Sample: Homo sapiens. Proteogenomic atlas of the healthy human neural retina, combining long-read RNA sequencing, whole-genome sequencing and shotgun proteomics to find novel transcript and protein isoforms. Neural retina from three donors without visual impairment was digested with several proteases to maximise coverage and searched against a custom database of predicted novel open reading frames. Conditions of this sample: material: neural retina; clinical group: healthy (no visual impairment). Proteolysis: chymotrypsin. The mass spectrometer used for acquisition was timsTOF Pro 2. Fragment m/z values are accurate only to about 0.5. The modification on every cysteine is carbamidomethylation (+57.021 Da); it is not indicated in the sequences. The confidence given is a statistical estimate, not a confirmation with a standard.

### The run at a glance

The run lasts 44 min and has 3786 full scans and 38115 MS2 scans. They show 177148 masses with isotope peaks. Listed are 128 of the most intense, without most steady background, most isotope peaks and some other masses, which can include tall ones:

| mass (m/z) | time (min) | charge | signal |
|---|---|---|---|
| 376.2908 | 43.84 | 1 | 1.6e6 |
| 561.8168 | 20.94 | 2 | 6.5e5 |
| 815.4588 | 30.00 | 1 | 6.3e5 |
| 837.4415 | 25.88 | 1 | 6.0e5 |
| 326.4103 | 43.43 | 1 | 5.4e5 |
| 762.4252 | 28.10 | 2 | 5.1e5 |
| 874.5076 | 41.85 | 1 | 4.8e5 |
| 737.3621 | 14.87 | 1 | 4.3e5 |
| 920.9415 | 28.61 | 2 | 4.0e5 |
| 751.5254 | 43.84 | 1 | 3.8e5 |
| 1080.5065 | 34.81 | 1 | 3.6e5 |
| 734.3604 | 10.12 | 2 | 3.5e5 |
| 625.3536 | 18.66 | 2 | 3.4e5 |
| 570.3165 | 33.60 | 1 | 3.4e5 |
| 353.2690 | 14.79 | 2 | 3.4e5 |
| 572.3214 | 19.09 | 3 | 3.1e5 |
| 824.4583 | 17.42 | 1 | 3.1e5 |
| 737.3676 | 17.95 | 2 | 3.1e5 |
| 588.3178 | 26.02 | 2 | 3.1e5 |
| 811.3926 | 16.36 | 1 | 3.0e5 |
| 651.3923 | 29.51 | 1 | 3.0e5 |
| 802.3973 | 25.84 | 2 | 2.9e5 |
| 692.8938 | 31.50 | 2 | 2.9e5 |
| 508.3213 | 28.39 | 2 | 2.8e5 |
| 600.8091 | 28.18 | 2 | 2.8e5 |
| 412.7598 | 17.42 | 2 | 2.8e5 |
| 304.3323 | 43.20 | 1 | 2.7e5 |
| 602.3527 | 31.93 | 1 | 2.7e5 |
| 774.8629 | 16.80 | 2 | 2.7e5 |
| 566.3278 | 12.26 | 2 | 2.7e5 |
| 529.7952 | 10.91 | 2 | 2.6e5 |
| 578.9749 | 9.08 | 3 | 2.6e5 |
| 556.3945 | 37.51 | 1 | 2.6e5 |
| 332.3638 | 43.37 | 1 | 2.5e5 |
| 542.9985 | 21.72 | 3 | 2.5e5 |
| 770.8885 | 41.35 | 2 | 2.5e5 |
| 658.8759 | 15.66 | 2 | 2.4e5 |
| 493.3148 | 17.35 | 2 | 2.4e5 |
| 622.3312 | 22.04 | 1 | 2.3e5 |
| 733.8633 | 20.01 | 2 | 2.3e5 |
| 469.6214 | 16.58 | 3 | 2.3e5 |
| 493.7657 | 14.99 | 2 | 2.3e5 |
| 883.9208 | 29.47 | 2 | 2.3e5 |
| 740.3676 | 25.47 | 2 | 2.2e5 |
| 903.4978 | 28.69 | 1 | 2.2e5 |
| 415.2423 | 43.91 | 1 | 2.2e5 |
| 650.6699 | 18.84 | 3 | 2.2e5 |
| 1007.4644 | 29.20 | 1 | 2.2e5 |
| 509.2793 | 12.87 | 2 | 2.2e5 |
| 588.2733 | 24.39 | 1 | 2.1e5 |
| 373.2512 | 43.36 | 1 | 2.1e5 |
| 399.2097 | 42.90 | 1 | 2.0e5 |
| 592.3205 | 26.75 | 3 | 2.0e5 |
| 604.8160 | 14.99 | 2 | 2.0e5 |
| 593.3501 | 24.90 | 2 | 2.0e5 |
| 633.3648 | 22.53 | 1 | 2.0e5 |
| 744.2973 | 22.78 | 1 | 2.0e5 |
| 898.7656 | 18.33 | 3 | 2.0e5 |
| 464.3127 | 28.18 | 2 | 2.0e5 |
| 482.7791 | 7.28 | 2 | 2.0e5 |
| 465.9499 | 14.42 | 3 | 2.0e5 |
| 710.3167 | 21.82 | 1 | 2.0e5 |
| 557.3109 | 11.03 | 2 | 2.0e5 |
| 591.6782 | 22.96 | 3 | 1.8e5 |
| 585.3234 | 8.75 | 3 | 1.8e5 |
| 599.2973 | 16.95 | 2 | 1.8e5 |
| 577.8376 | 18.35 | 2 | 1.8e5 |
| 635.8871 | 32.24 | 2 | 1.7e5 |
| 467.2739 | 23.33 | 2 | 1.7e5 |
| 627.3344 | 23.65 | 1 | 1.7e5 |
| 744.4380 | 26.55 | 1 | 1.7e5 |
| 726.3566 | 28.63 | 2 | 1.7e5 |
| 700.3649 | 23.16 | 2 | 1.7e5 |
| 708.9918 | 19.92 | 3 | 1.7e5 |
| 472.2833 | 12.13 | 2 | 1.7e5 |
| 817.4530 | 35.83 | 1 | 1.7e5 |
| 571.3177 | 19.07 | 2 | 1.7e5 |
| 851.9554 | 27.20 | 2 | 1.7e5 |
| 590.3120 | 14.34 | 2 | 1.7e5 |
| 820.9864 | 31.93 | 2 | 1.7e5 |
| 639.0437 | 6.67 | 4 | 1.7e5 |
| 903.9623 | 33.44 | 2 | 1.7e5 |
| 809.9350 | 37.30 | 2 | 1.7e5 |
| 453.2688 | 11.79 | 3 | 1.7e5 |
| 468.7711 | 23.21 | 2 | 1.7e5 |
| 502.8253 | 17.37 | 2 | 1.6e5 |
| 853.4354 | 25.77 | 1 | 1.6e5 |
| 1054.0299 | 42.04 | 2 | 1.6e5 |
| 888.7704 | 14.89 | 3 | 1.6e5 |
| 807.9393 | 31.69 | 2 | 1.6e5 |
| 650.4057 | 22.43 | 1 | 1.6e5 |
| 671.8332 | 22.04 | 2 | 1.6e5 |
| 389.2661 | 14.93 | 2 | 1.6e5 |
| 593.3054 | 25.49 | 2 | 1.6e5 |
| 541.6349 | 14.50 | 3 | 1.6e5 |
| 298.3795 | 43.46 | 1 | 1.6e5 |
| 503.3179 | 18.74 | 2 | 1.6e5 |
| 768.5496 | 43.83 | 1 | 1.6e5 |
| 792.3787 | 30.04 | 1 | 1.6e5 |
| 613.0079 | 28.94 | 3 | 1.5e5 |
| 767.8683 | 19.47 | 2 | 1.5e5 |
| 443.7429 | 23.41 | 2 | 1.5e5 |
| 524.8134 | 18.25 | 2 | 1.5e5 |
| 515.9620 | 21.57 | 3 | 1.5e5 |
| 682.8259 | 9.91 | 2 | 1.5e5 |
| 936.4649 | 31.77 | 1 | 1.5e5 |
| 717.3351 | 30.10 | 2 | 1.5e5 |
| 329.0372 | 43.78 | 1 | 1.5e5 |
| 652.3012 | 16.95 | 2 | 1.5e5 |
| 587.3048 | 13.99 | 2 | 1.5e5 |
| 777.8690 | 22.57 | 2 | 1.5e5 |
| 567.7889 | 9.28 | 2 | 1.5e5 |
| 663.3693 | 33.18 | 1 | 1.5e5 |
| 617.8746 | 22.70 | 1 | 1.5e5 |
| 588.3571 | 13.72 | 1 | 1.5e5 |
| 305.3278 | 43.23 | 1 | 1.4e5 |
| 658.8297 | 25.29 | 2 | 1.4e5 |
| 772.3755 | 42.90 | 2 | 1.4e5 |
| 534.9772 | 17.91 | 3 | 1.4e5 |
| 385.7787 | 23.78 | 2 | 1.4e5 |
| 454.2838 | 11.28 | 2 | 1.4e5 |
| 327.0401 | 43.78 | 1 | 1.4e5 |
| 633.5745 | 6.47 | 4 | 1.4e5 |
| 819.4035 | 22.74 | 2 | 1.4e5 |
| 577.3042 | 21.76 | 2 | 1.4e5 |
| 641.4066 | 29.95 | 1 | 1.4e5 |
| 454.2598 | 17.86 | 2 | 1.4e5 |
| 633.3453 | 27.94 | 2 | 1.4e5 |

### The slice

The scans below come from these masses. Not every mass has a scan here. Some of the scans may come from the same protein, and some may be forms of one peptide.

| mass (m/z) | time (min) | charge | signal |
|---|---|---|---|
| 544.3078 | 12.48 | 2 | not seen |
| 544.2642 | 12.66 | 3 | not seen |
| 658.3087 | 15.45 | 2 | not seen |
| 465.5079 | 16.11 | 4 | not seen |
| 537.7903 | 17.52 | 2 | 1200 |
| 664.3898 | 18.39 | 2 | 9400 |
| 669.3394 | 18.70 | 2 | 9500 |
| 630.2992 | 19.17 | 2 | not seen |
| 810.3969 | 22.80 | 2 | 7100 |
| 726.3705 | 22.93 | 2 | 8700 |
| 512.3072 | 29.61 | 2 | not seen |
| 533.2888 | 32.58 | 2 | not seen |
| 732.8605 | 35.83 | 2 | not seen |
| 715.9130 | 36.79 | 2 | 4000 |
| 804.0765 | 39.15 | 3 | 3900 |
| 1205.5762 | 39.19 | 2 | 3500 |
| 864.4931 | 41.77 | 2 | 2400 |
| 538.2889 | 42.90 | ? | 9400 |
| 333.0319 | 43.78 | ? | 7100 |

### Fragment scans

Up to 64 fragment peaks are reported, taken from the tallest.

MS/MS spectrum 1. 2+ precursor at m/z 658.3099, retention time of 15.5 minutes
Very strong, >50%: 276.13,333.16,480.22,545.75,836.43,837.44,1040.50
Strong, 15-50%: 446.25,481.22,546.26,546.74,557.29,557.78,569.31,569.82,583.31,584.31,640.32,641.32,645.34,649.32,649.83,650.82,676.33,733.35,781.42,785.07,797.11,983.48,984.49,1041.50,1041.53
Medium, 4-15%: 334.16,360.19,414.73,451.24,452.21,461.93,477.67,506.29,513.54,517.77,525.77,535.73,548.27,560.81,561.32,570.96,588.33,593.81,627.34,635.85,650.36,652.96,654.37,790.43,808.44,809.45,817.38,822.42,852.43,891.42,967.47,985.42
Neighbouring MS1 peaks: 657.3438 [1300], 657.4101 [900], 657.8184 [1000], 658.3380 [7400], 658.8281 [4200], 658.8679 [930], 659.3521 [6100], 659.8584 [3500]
Rank 1: TTKDHGPVFGPC [very strong, 99%]
Annotated peaks:
y2: 276.13
y3: 333.16
b4: 446.25
y4: 480.22
y4 isotope: 481.22
y10(2+): 557.29
b5: 583.31
b6: 640.32
precursor-H2O(2+): 649.32
y6: 676.33
y7: 733.35
b8: 836.43
b8 isotope: 837.44
y9-H2O: 967.47
b9: 983.48
y9: 985.42
b10: 1040.50
b10 isotope: 1041.50

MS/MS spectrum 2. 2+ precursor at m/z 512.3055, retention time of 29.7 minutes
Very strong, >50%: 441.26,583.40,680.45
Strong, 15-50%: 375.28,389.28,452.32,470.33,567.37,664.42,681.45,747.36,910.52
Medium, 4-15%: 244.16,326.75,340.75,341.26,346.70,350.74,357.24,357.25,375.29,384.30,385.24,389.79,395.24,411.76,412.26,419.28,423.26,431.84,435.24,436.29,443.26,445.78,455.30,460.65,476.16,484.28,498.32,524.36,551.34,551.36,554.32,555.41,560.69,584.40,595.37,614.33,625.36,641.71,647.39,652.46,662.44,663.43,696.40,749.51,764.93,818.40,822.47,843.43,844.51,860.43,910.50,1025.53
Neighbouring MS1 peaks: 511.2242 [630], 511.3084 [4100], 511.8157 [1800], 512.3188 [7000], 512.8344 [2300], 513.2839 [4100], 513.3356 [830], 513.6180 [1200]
Rank 1: IDKLLPPID [very strong, 99%]
Annotated peaks:
b6(2+): 340.75
b3: 357.25
b7(2+) or y7-H2O(2+): 389.28
y4-H2O: 423.26
y4: 441.26
b4-H2O: 452.32
b4: 470.33
y5: 554.32
a5: 555.41
b5: 583.40
b5 isotope: 584.40
a6: 652.46
b6-H2O: 662.44
b6: 680.45
a7: 749.51
y8: 910.52

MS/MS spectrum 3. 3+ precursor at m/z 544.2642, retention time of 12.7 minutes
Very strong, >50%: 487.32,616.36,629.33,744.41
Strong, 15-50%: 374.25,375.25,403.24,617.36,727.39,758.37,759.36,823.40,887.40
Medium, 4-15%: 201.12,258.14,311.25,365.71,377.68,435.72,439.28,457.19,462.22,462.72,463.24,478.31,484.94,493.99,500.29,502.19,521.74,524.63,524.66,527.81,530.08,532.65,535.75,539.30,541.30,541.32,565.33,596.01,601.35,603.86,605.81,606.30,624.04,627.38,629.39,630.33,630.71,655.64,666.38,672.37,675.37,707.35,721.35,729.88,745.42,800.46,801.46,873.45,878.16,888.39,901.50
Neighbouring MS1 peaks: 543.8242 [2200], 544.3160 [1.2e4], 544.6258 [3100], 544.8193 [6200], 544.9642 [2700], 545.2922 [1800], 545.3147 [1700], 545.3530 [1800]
Rank 1: RM(+15.99)VPEEEQELRAQ [very strong, 99%]
Annotated peaks:
y2-NH3: 201.12
y3: 374.25
b3: 403.24
y4: 487.32
b4: 500.29
a5: 601.35
y10-H2O(2+): 605.81
y5: 616.36
y5 isotope: 617.36
b5 or b10(2+): 629.33
b11(2+): 707.35
y6-NH3: 727.39
y6: 744.41
y6 isotope: 745.42
b6: 758.37
b6 isotope: 759.36
y7: 873.45
b7: 887.40
b7 isotope: 888.39

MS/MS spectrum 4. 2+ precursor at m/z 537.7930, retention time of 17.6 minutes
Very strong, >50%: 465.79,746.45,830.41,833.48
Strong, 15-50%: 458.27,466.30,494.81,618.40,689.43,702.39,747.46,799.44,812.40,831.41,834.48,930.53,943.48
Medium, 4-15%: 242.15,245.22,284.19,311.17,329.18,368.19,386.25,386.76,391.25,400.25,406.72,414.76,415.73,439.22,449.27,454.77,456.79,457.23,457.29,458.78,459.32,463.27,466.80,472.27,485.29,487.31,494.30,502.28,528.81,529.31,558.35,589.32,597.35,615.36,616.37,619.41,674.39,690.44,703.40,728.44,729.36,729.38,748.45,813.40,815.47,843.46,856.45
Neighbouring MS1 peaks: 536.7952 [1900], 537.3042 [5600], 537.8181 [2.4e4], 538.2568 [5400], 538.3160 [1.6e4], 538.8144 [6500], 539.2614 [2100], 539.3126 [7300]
Rank 1: SGPSGAGKSTLL [very strong, 99%]
Annotated peaks:
b3: 242.15
y2: 245.22
b4-H2O: 311.17
b4: 329.18
b5-H2O: 368.19
b5: 386.25
b10(2+): 415.73
b6-H2O: 439.22
b6: 457.23
y10(2+): 465.79
b11(2+): 472.27
y11(2+): 494.30
precursor-H2O(2+): 528.81
y6: 618.40
y6 isotope: 619.41
y7: 689.43
y7 isotope: 690.44
y8-H2O: 728.44
y8: 746.45
y8 isotope: 747.46
b10-H2O: 812.40
y9-H2O: 815.47
b10: 830.41
b10 isotope: 831.41
y9: 833.48
y9 isotope: 834.48
y10: 930.53
b11: 943.48

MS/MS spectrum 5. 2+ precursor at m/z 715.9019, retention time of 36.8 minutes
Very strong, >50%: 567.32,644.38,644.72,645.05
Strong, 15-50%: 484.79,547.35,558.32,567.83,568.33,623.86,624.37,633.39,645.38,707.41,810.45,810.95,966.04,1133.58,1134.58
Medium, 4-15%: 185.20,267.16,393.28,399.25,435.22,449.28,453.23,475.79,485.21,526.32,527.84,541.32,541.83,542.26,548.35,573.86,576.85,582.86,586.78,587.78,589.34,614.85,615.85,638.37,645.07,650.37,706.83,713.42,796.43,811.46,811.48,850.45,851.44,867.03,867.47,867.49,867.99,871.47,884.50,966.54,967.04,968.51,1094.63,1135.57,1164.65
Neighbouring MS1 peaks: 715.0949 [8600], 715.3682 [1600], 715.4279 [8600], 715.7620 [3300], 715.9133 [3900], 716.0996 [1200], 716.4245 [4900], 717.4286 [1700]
Rank 1: LALPSVRQIDATF [very strong, 99%]
Annotated peaks:
b2: 185.20
y2: 267.16
y4-H2O: 435.22
y4: 453.23
b10(2+): 547.35
y10(2+): 567.32
b11(2+): 582.86
y11(2+): 623.86
b12(2+): 633.39
precursor-H2O(2+): 706.83
y7: 850.45
y7 isotope: 851.44
y10: 1133.58
y10 isotope: 1134.58
b11: 1164.65

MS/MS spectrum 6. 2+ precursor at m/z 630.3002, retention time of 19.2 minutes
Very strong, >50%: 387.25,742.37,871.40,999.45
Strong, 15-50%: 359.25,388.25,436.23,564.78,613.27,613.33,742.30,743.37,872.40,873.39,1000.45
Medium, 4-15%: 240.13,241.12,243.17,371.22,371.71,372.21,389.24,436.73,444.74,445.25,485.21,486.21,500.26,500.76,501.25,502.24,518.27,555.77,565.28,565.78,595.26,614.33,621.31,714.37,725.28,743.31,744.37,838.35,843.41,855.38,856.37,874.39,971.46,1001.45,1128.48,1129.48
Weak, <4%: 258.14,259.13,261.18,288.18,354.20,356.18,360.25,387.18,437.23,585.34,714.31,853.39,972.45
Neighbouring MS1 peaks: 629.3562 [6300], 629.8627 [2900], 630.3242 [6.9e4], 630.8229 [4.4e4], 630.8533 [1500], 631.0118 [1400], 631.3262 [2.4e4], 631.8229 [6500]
Rank 1: RMVPEEEQEL [very strong, 99%]
Annotated peaks:
y2-H2O: 243.17
y2: 261.18
b2: 288.18
a3: 359.25
y3-H2O: 371.22
b3: 387.25
b3 isotope: 388.25
y3: 389.24
b7(2+): 436.23
y4-H2O or b8(2+): 500.26
y4: 518.27
b9(2+): 564.78
a5: 585.34
b5-H2O: 595.26
b5: 613.33
b5 isotope: 614.33
precursor-H2O(2+): 621.31
a6: 714.37
b6-NH3: 725.28
b6: 742.37
b6 isotope: 743.31
a7: 843.41
b7-H2O: 853.39
y7-H2O: 855.38
y7-NH3: 856.37
b7: 871.40
b7 isotope: 872.40
y7: 873.39
y7 isotope: 874.39
a8: 971.46
b8: 999.45
b8 isotope: 1000.45
b9: 1128.48
b9 isotope: 1129.48

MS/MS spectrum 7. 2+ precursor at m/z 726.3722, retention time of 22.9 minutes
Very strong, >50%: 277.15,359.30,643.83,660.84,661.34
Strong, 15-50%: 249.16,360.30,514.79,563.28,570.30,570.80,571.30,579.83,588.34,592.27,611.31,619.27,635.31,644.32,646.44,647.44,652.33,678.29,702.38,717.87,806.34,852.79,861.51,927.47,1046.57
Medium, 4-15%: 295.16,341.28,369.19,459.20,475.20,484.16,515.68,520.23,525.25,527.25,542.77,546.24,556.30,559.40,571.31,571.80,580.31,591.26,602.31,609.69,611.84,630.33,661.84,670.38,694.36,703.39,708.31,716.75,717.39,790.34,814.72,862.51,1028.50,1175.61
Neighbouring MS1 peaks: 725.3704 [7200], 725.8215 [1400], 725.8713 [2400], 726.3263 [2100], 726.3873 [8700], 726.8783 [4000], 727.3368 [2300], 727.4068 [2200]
Rank 1: FEENASQSTVKVL [very strong, 99%]
Annotated peaks:
a2: 249.16
b2: 277.15
y3-H2O: 341.28
y3: 359.30
b4: 520.23
y5: 559.40
a5: 563.28
y11(2+): 588.34
b5: 591.26
y12-H2O(2+): 643.83
y6: 646.44
b12(2+): 660.84
b6: 678.29
precursor-H2O(2+): 717.87
b7: 806.34
y8: 861.51
y8 isotope: 862.51
y10: 1046.57
y11: 1175.61

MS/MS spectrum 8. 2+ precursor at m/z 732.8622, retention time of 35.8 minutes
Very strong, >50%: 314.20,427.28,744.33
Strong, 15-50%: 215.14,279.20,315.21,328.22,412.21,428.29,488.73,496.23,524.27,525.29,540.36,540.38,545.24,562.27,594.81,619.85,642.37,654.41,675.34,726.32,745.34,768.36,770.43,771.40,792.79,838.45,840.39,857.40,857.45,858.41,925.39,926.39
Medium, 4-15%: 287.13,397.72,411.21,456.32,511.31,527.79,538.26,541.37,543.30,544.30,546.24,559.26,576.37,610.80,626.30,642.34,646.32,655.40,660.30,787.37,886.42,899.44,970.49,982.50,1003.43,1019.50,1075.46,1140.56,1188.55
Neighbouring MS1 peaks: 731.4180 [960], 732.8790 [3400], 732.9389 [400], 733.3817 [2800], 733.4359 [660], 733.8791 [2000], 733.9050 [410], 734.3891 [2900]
Rank 1: DVVIINDSLDQAY [very strong, 99%]
Annotated peaks:
b2: 215.14
b3: 314.20
b4: 427.28
b4 isotope: 428.29
y4: 496.23
b5: 540.36
b6: 654.41
b8-H2O: 838.45
y8: 925.39

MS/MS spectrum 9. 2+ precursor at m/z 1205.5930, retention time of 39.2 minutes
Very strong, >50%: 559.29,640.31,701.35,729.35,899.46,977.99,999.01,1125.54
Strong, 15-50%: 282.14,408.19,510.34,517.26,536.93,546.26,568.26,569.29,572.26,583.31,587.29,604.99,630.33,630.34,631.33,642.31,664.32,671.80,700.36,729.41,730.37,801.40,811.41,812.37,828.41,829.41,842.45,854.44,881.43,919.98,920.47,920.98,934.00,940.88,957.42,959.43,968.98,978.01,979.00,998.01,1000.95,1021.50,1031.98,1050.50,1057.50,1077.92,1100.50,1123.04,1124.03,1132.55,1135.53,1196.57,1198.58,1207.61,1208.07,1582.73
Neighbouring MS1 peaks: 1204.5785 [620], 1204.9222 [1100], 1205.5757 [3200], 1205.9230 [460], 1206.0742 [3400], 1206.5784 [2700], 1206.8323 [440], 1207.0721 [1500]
Rank 1: AASGEELAVAVAERVQEKDSGFF [very strong, 99%]
Annotated peaks:
a6: 517.26
y5: 572.26
a7: 630.33
b7-H2O: 640.31
y11(2+): 671.80
y6: 700.36
a8: 701.35
b8: 729.35
y7-H2O or b9-NH3: 811.41
b9: 828.41
b10-H2O: 881.43
b10: 899.46
b18(2+): 919.98
y8: 957.42
y18(2+): 998.01
b22(2+): 1123.04
precursor-H2O(2+): 1196.57
b13: 1198.58
y14: 1582.73

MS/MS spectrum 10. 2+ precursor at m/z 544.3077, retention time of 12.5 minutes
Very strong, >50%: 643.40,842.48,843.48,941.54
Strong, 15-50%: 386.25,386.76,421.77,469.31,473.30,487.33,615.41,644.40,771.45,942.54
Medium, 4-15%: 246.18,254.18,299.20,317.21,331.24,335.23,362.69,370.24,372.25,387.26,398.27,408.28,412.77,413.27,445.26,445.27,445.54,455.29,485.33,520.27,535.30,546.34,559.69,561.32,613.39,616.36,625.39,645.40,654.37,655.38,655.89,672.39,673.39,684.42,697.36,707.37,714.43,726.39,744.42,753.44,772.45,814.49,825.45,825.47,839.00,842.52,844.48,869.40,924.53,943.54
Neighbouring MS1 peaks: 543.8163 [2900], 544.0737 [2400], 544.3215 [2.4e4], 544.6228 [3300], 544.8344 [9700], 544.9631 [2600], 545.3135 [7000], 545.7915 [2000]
Rank 1: GTSKVAVQAVQ [very strong, 99%]
Annotated peaks:
y3-H2O: 299.20
y3: 317.21
b8(2+): 386.25
y8(2+) or b9(2+): 421.77
y4: 445.27
b5-H2O: 455.29
b5: 473.30
precursor-H2O(2+): 535.30
y6: 615.41
y6 isotope: 616.36
b7-H2O: 625.39
b7: 643.40
b7 isotope: 644.40
y7-NH3: 697.36
y7: 714.43
b8-H2O: 753.44
b8: 771.45
b8 isotope: 772.45
a9: 814.49
b9-NH3 or y8-NH3: 825.45
y8: 842.48
b10-NH3: 924.53
b10: 941.54
b10 isotope: 942.54

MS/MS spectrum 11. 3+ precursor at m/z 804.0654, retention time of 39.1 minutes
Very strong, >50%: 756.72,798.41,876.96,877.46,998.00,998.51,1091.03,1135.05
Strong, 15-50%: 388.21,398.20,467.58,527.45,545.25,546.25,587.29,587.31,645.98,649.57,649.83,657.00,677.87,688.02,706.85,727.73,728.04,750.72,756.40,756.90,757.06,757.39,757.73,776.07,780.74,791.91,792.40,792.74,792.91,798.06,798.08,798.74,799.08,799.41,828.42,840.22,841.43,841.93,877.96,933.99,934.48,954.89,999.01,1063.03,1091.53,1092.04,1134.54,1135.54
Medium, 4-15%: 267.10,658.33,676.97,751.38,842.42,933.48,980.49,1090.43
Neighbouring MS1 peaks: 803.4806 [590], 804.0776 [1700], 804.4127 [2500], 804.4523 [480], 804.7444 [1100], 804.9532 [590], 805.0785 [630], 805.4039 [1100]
Rank 1: AASGEELAVAVAERVQEKDSGFF [very strong, 99%]
Annotated peaks:
a5: 388.21
b5-H2O: 398.20
b6: 545.25
b7: 658.33
b14(2+): 677.87
y12(2+): 706.85
b15(2+) or y20(3+): 727.73
y13(2+): 756.40
y22(3+): 780.74
y14(2+) or b16(2+): 791.91
precursor-H2O(3+): 798.41
b9: 828.42
y15(2+): 841.43
y16(2+): 876.96
y17(2+): 933.99
b11-H2O: 980.49
y18(2+): 998.00
y19(2+): 1063.03
y20(2+): 1091.03
y21(2+): 1135.05

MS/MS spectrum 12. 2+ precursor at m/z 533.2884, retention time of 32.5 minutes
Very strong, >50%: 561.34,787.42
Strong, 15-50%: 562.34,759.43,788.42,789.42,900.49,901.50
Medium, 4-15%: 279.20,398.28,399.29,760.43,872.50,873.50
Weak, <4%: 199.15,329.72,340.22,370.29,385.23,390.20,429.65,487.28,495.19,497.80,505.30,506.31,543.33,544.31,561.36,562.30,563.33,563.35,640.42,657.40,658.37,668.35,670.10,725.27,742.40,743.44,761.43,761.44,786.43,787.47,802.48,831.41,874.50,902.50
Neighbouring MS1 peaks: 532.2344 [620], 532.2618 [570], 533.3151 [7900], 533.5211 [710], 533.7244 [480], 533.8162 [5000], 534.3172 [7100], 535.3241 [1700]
Rank 1: RLQYPELF [very strong, 99%]
Annotated peaks:
y2: 279.20
y3-H2O: 390.20
b3: 398.28
b3 isotope: 399.29
y4: 505.30
y4 isotope: 506.31
b4-NH3: 544.31
b4: 561.34
y5: 668.35
a6: 759.43
b6: 787.42
a7: 872.50
b7: 900.49
b7 isotope: 901.50

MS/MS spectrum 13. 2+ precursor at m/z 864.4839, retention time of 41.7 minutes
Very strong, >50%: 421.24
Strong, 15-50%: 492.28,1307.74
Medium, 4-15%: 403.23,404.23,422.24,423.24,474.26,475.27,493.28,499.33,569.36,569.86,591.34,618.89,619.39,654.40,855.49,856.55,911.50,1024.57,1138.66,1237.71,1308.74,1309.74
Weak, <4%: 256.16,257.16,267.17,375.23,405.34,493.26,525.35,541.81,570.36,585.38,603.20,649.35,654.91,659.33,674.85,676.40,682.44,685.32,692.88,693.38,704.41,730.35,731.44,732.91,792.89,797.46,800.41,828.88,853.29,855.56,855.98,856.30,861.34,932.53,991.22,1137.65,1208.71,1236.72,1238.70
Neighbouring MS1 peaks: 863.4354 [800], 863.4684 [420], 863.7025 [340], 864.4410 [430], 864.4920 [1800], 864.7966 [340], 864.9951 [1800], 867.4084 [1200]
Rank 1: KINNVIDNLIVAPGTF [very strong, 99%]
Annotated peaks:
y2: 267.17
y4-H2O: 403.23
y4: 421.24
y4 isotope: 422.24
y5-H2O: 474.26
y5: 492.28
y5 isotope: 493.26
b5: 569.36
y6: 591.34
a6: 654.40
b6: 682.44
y7: 704.41
b7: 797.46
precursor-H2O(2+): 855.49
b8: 911.50
b9: 1024.57
b10: 1137.65
a11: 1208.71
b11: 1236.72
b12: 1307.74
b12 isotope: 1308.74

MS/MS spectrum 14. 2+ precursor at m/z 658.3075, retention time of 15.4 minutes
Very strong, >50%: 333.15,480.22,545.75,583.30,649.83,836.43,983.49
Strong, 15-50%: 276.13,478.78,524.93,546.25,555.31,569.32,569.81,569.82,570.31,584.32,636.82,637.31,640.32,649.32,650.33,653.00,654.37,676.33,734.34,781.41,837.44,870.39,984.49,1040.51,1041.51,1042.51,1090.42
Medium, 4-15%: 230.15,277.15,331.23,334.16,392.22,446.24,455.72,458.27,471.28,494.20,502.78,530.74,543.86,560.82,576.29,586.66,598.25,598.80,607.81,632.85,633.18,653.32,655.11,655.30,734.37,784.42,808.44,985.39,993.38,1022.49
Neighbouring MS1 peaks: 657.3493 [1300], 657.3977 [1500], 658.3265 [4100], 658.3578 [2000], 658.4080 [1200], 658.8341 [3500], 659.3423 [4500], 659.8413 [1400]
The same precursor as scan 1 and at about the same time. Shared peaks include that scan's b8, b9, b10, y2, y3, y4, y6 and y9.
Rank 1: TTKDHGPVFGPC [very strong, 99%]
Annotated peaks:
y2: 276.13
b3: 331.23
y3: 333.15
b4: 446.24
y4: 480.22
a5: 555.31
b5: 583.30
b5 isotope: 584.32
y11(2+): 607.81
b6: 640.32
precursor-H2O(2+): 649.32
y6: 676.33
a8: 808.44
b8: 836.43
b8 isotope: 837.44
y8: 870.39
b9: 983.49
b9 isotope: 984.49
y9: 985.39
b10-H2O: 1022.49
b10: 1040.51

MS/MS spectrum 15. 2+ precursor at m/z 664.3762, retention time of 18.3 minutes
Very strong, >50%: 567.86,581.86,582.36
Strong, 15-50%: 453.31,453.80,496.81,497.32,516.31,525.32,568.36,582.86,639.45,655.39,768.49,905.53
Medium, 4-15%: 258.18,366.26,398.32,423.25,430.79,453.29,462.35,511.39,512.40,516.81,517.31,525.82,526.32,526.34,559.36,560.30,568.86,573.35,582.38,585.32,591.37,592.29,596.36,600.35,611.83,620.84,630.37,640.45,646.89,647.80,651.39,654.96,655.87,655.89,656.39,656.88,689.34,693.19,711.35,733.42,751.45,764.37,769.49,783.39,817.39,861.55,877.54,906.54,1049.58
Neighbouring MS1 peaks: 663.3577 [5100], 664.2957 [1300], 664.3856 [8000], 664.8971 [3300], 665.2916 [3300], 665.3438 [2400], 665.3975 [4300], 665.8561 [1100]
Rank 1: KRLLQEHSGIF [very strong, 99%]
Annotated peaks:
b3: 398.32
y4: 423.25
b7(2+): 453.31
b8(2+): 496.81
b4: 511.39
b9(2+): 525.32
y5: 560.30
b10(2+): 581.86
y10(2+): 600.35
b5: 639.45
b5 isotope: 640.45
precursor-H2O(2+): 655.39
y6: 689.34
b6-NH3: 751.45
b6: 768.49
b6 isotope: 769.49
y7: 817.39
a7: 877.54
b7: 905.53
b7 isotope: 906.54
b9: 1049.58

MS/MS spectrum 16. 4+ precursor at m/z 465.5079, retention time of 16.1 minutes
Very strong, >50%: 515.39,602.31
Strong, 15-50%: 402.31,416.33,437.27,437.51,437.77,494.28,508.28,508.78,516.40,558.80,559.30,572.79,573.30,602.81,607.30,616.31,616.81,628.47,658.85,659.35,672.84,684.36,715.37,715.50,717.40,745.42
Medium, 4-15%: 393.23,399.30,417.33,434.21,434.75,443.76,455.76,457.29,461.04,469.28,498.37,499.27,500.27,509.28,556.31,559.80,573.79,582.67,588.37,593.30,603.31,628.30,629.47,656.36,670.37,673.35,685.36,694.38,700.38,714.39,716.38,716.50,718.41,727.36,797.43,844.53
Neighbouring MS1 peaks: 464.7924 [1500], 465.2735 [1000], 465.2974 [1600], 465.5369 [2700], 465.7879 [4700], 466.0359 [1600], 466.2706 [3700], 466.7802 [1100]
Rank 1: RQRNTETEESLVKRL [very strong, 99%]
Annotated peaks:
b6(2+): 393.23
y3-NH3: 399.30
y3: 416.33
y3 isotope: 417.33
b7-H2O(2+): 434.75
b7(2+): 443.76
y4-NH3: 498.37
b8(2+): 508.28
y4: 515.39
y4 isotope: 516.40
b9(2+): 572.79
y10(2+): 602.31
b10(2+): 616.31
y5: 628.47
y5 isotope: 629.47
b5: 656.36
b11(2+): 672.84
y6: 715.50
y6 isotope: 716.38
y7: 844.53

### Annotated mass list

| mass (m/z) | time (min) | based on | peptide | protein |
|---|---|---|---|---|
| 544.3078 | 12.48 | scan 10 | GTSKVAVQAVQ | GUK1 |
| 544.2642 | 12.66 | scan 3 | RM(+15.99)VPEEEQELRAQ | RLBP1 |
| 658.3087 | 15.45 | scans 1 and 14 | TTKDHGPVFGPC | RLBP1 |
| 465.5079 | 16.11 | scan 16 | RQRNTETEESLVKRL | GUK1 |
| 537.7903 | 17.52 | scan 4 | SGPSGAGKSTLL | GUK1 |
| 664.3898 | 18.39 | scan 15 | KRLLQEHSGIF | GUK1 |
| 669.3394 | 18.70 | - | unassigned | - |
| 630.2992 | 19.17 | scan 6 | RMVPEEEQEL | RLBP1 |
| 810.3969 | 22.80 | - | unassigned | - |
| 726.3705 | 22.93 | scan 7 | FEENASQSTVKVL | ILF2 |
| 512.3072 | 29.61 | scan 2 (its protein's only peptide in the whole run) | IDKLLPPID | LYPLA1 (rests on one peptide) |
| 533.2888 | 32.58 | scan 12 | RLQYPELF | RLBP1 |
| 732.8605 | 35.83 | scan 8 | DVVIINDSLDQAY | GUK1 |
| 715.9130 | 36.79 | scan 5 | LALPSVRQIDATF | PPP1R7 |
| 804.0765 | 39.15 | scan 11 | AASGEELAVAVAERVQEKDSGFF | RLBP1 |
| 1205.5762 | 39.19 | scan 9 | AASGEELAVAVAERVQEKDSGFF | RLBP1 |
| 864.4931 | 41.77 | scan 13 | KINNVIDNLIVAPGTF | ILF2 |
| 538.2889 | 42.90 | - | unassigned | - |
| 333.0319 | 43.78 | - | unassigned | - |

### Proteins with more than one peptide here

- Scans 1, 3, 6, 9, 11, 12 and 14: 5 peptides of Retinaldehyde-binding protein 1 (RLBP1, P12271). These scans cover residues 9-21, 26-37, 74-96 and 121-128 of its 317 residues.
- Scans 4, 8, 10, 15 and 16: 5 peptides of Guanylate kinase (GUK1, Q16774). These scans cover residues 10-32, 82-92, 135-149 and 166-178 of its 197 residues.
- Scans 7 and 13: 2 peptides of Interleukin enhancer-binding factor 2 (ILF2, Q12905). These scans cover residues 80-95 and 211-223 of its 390 residues.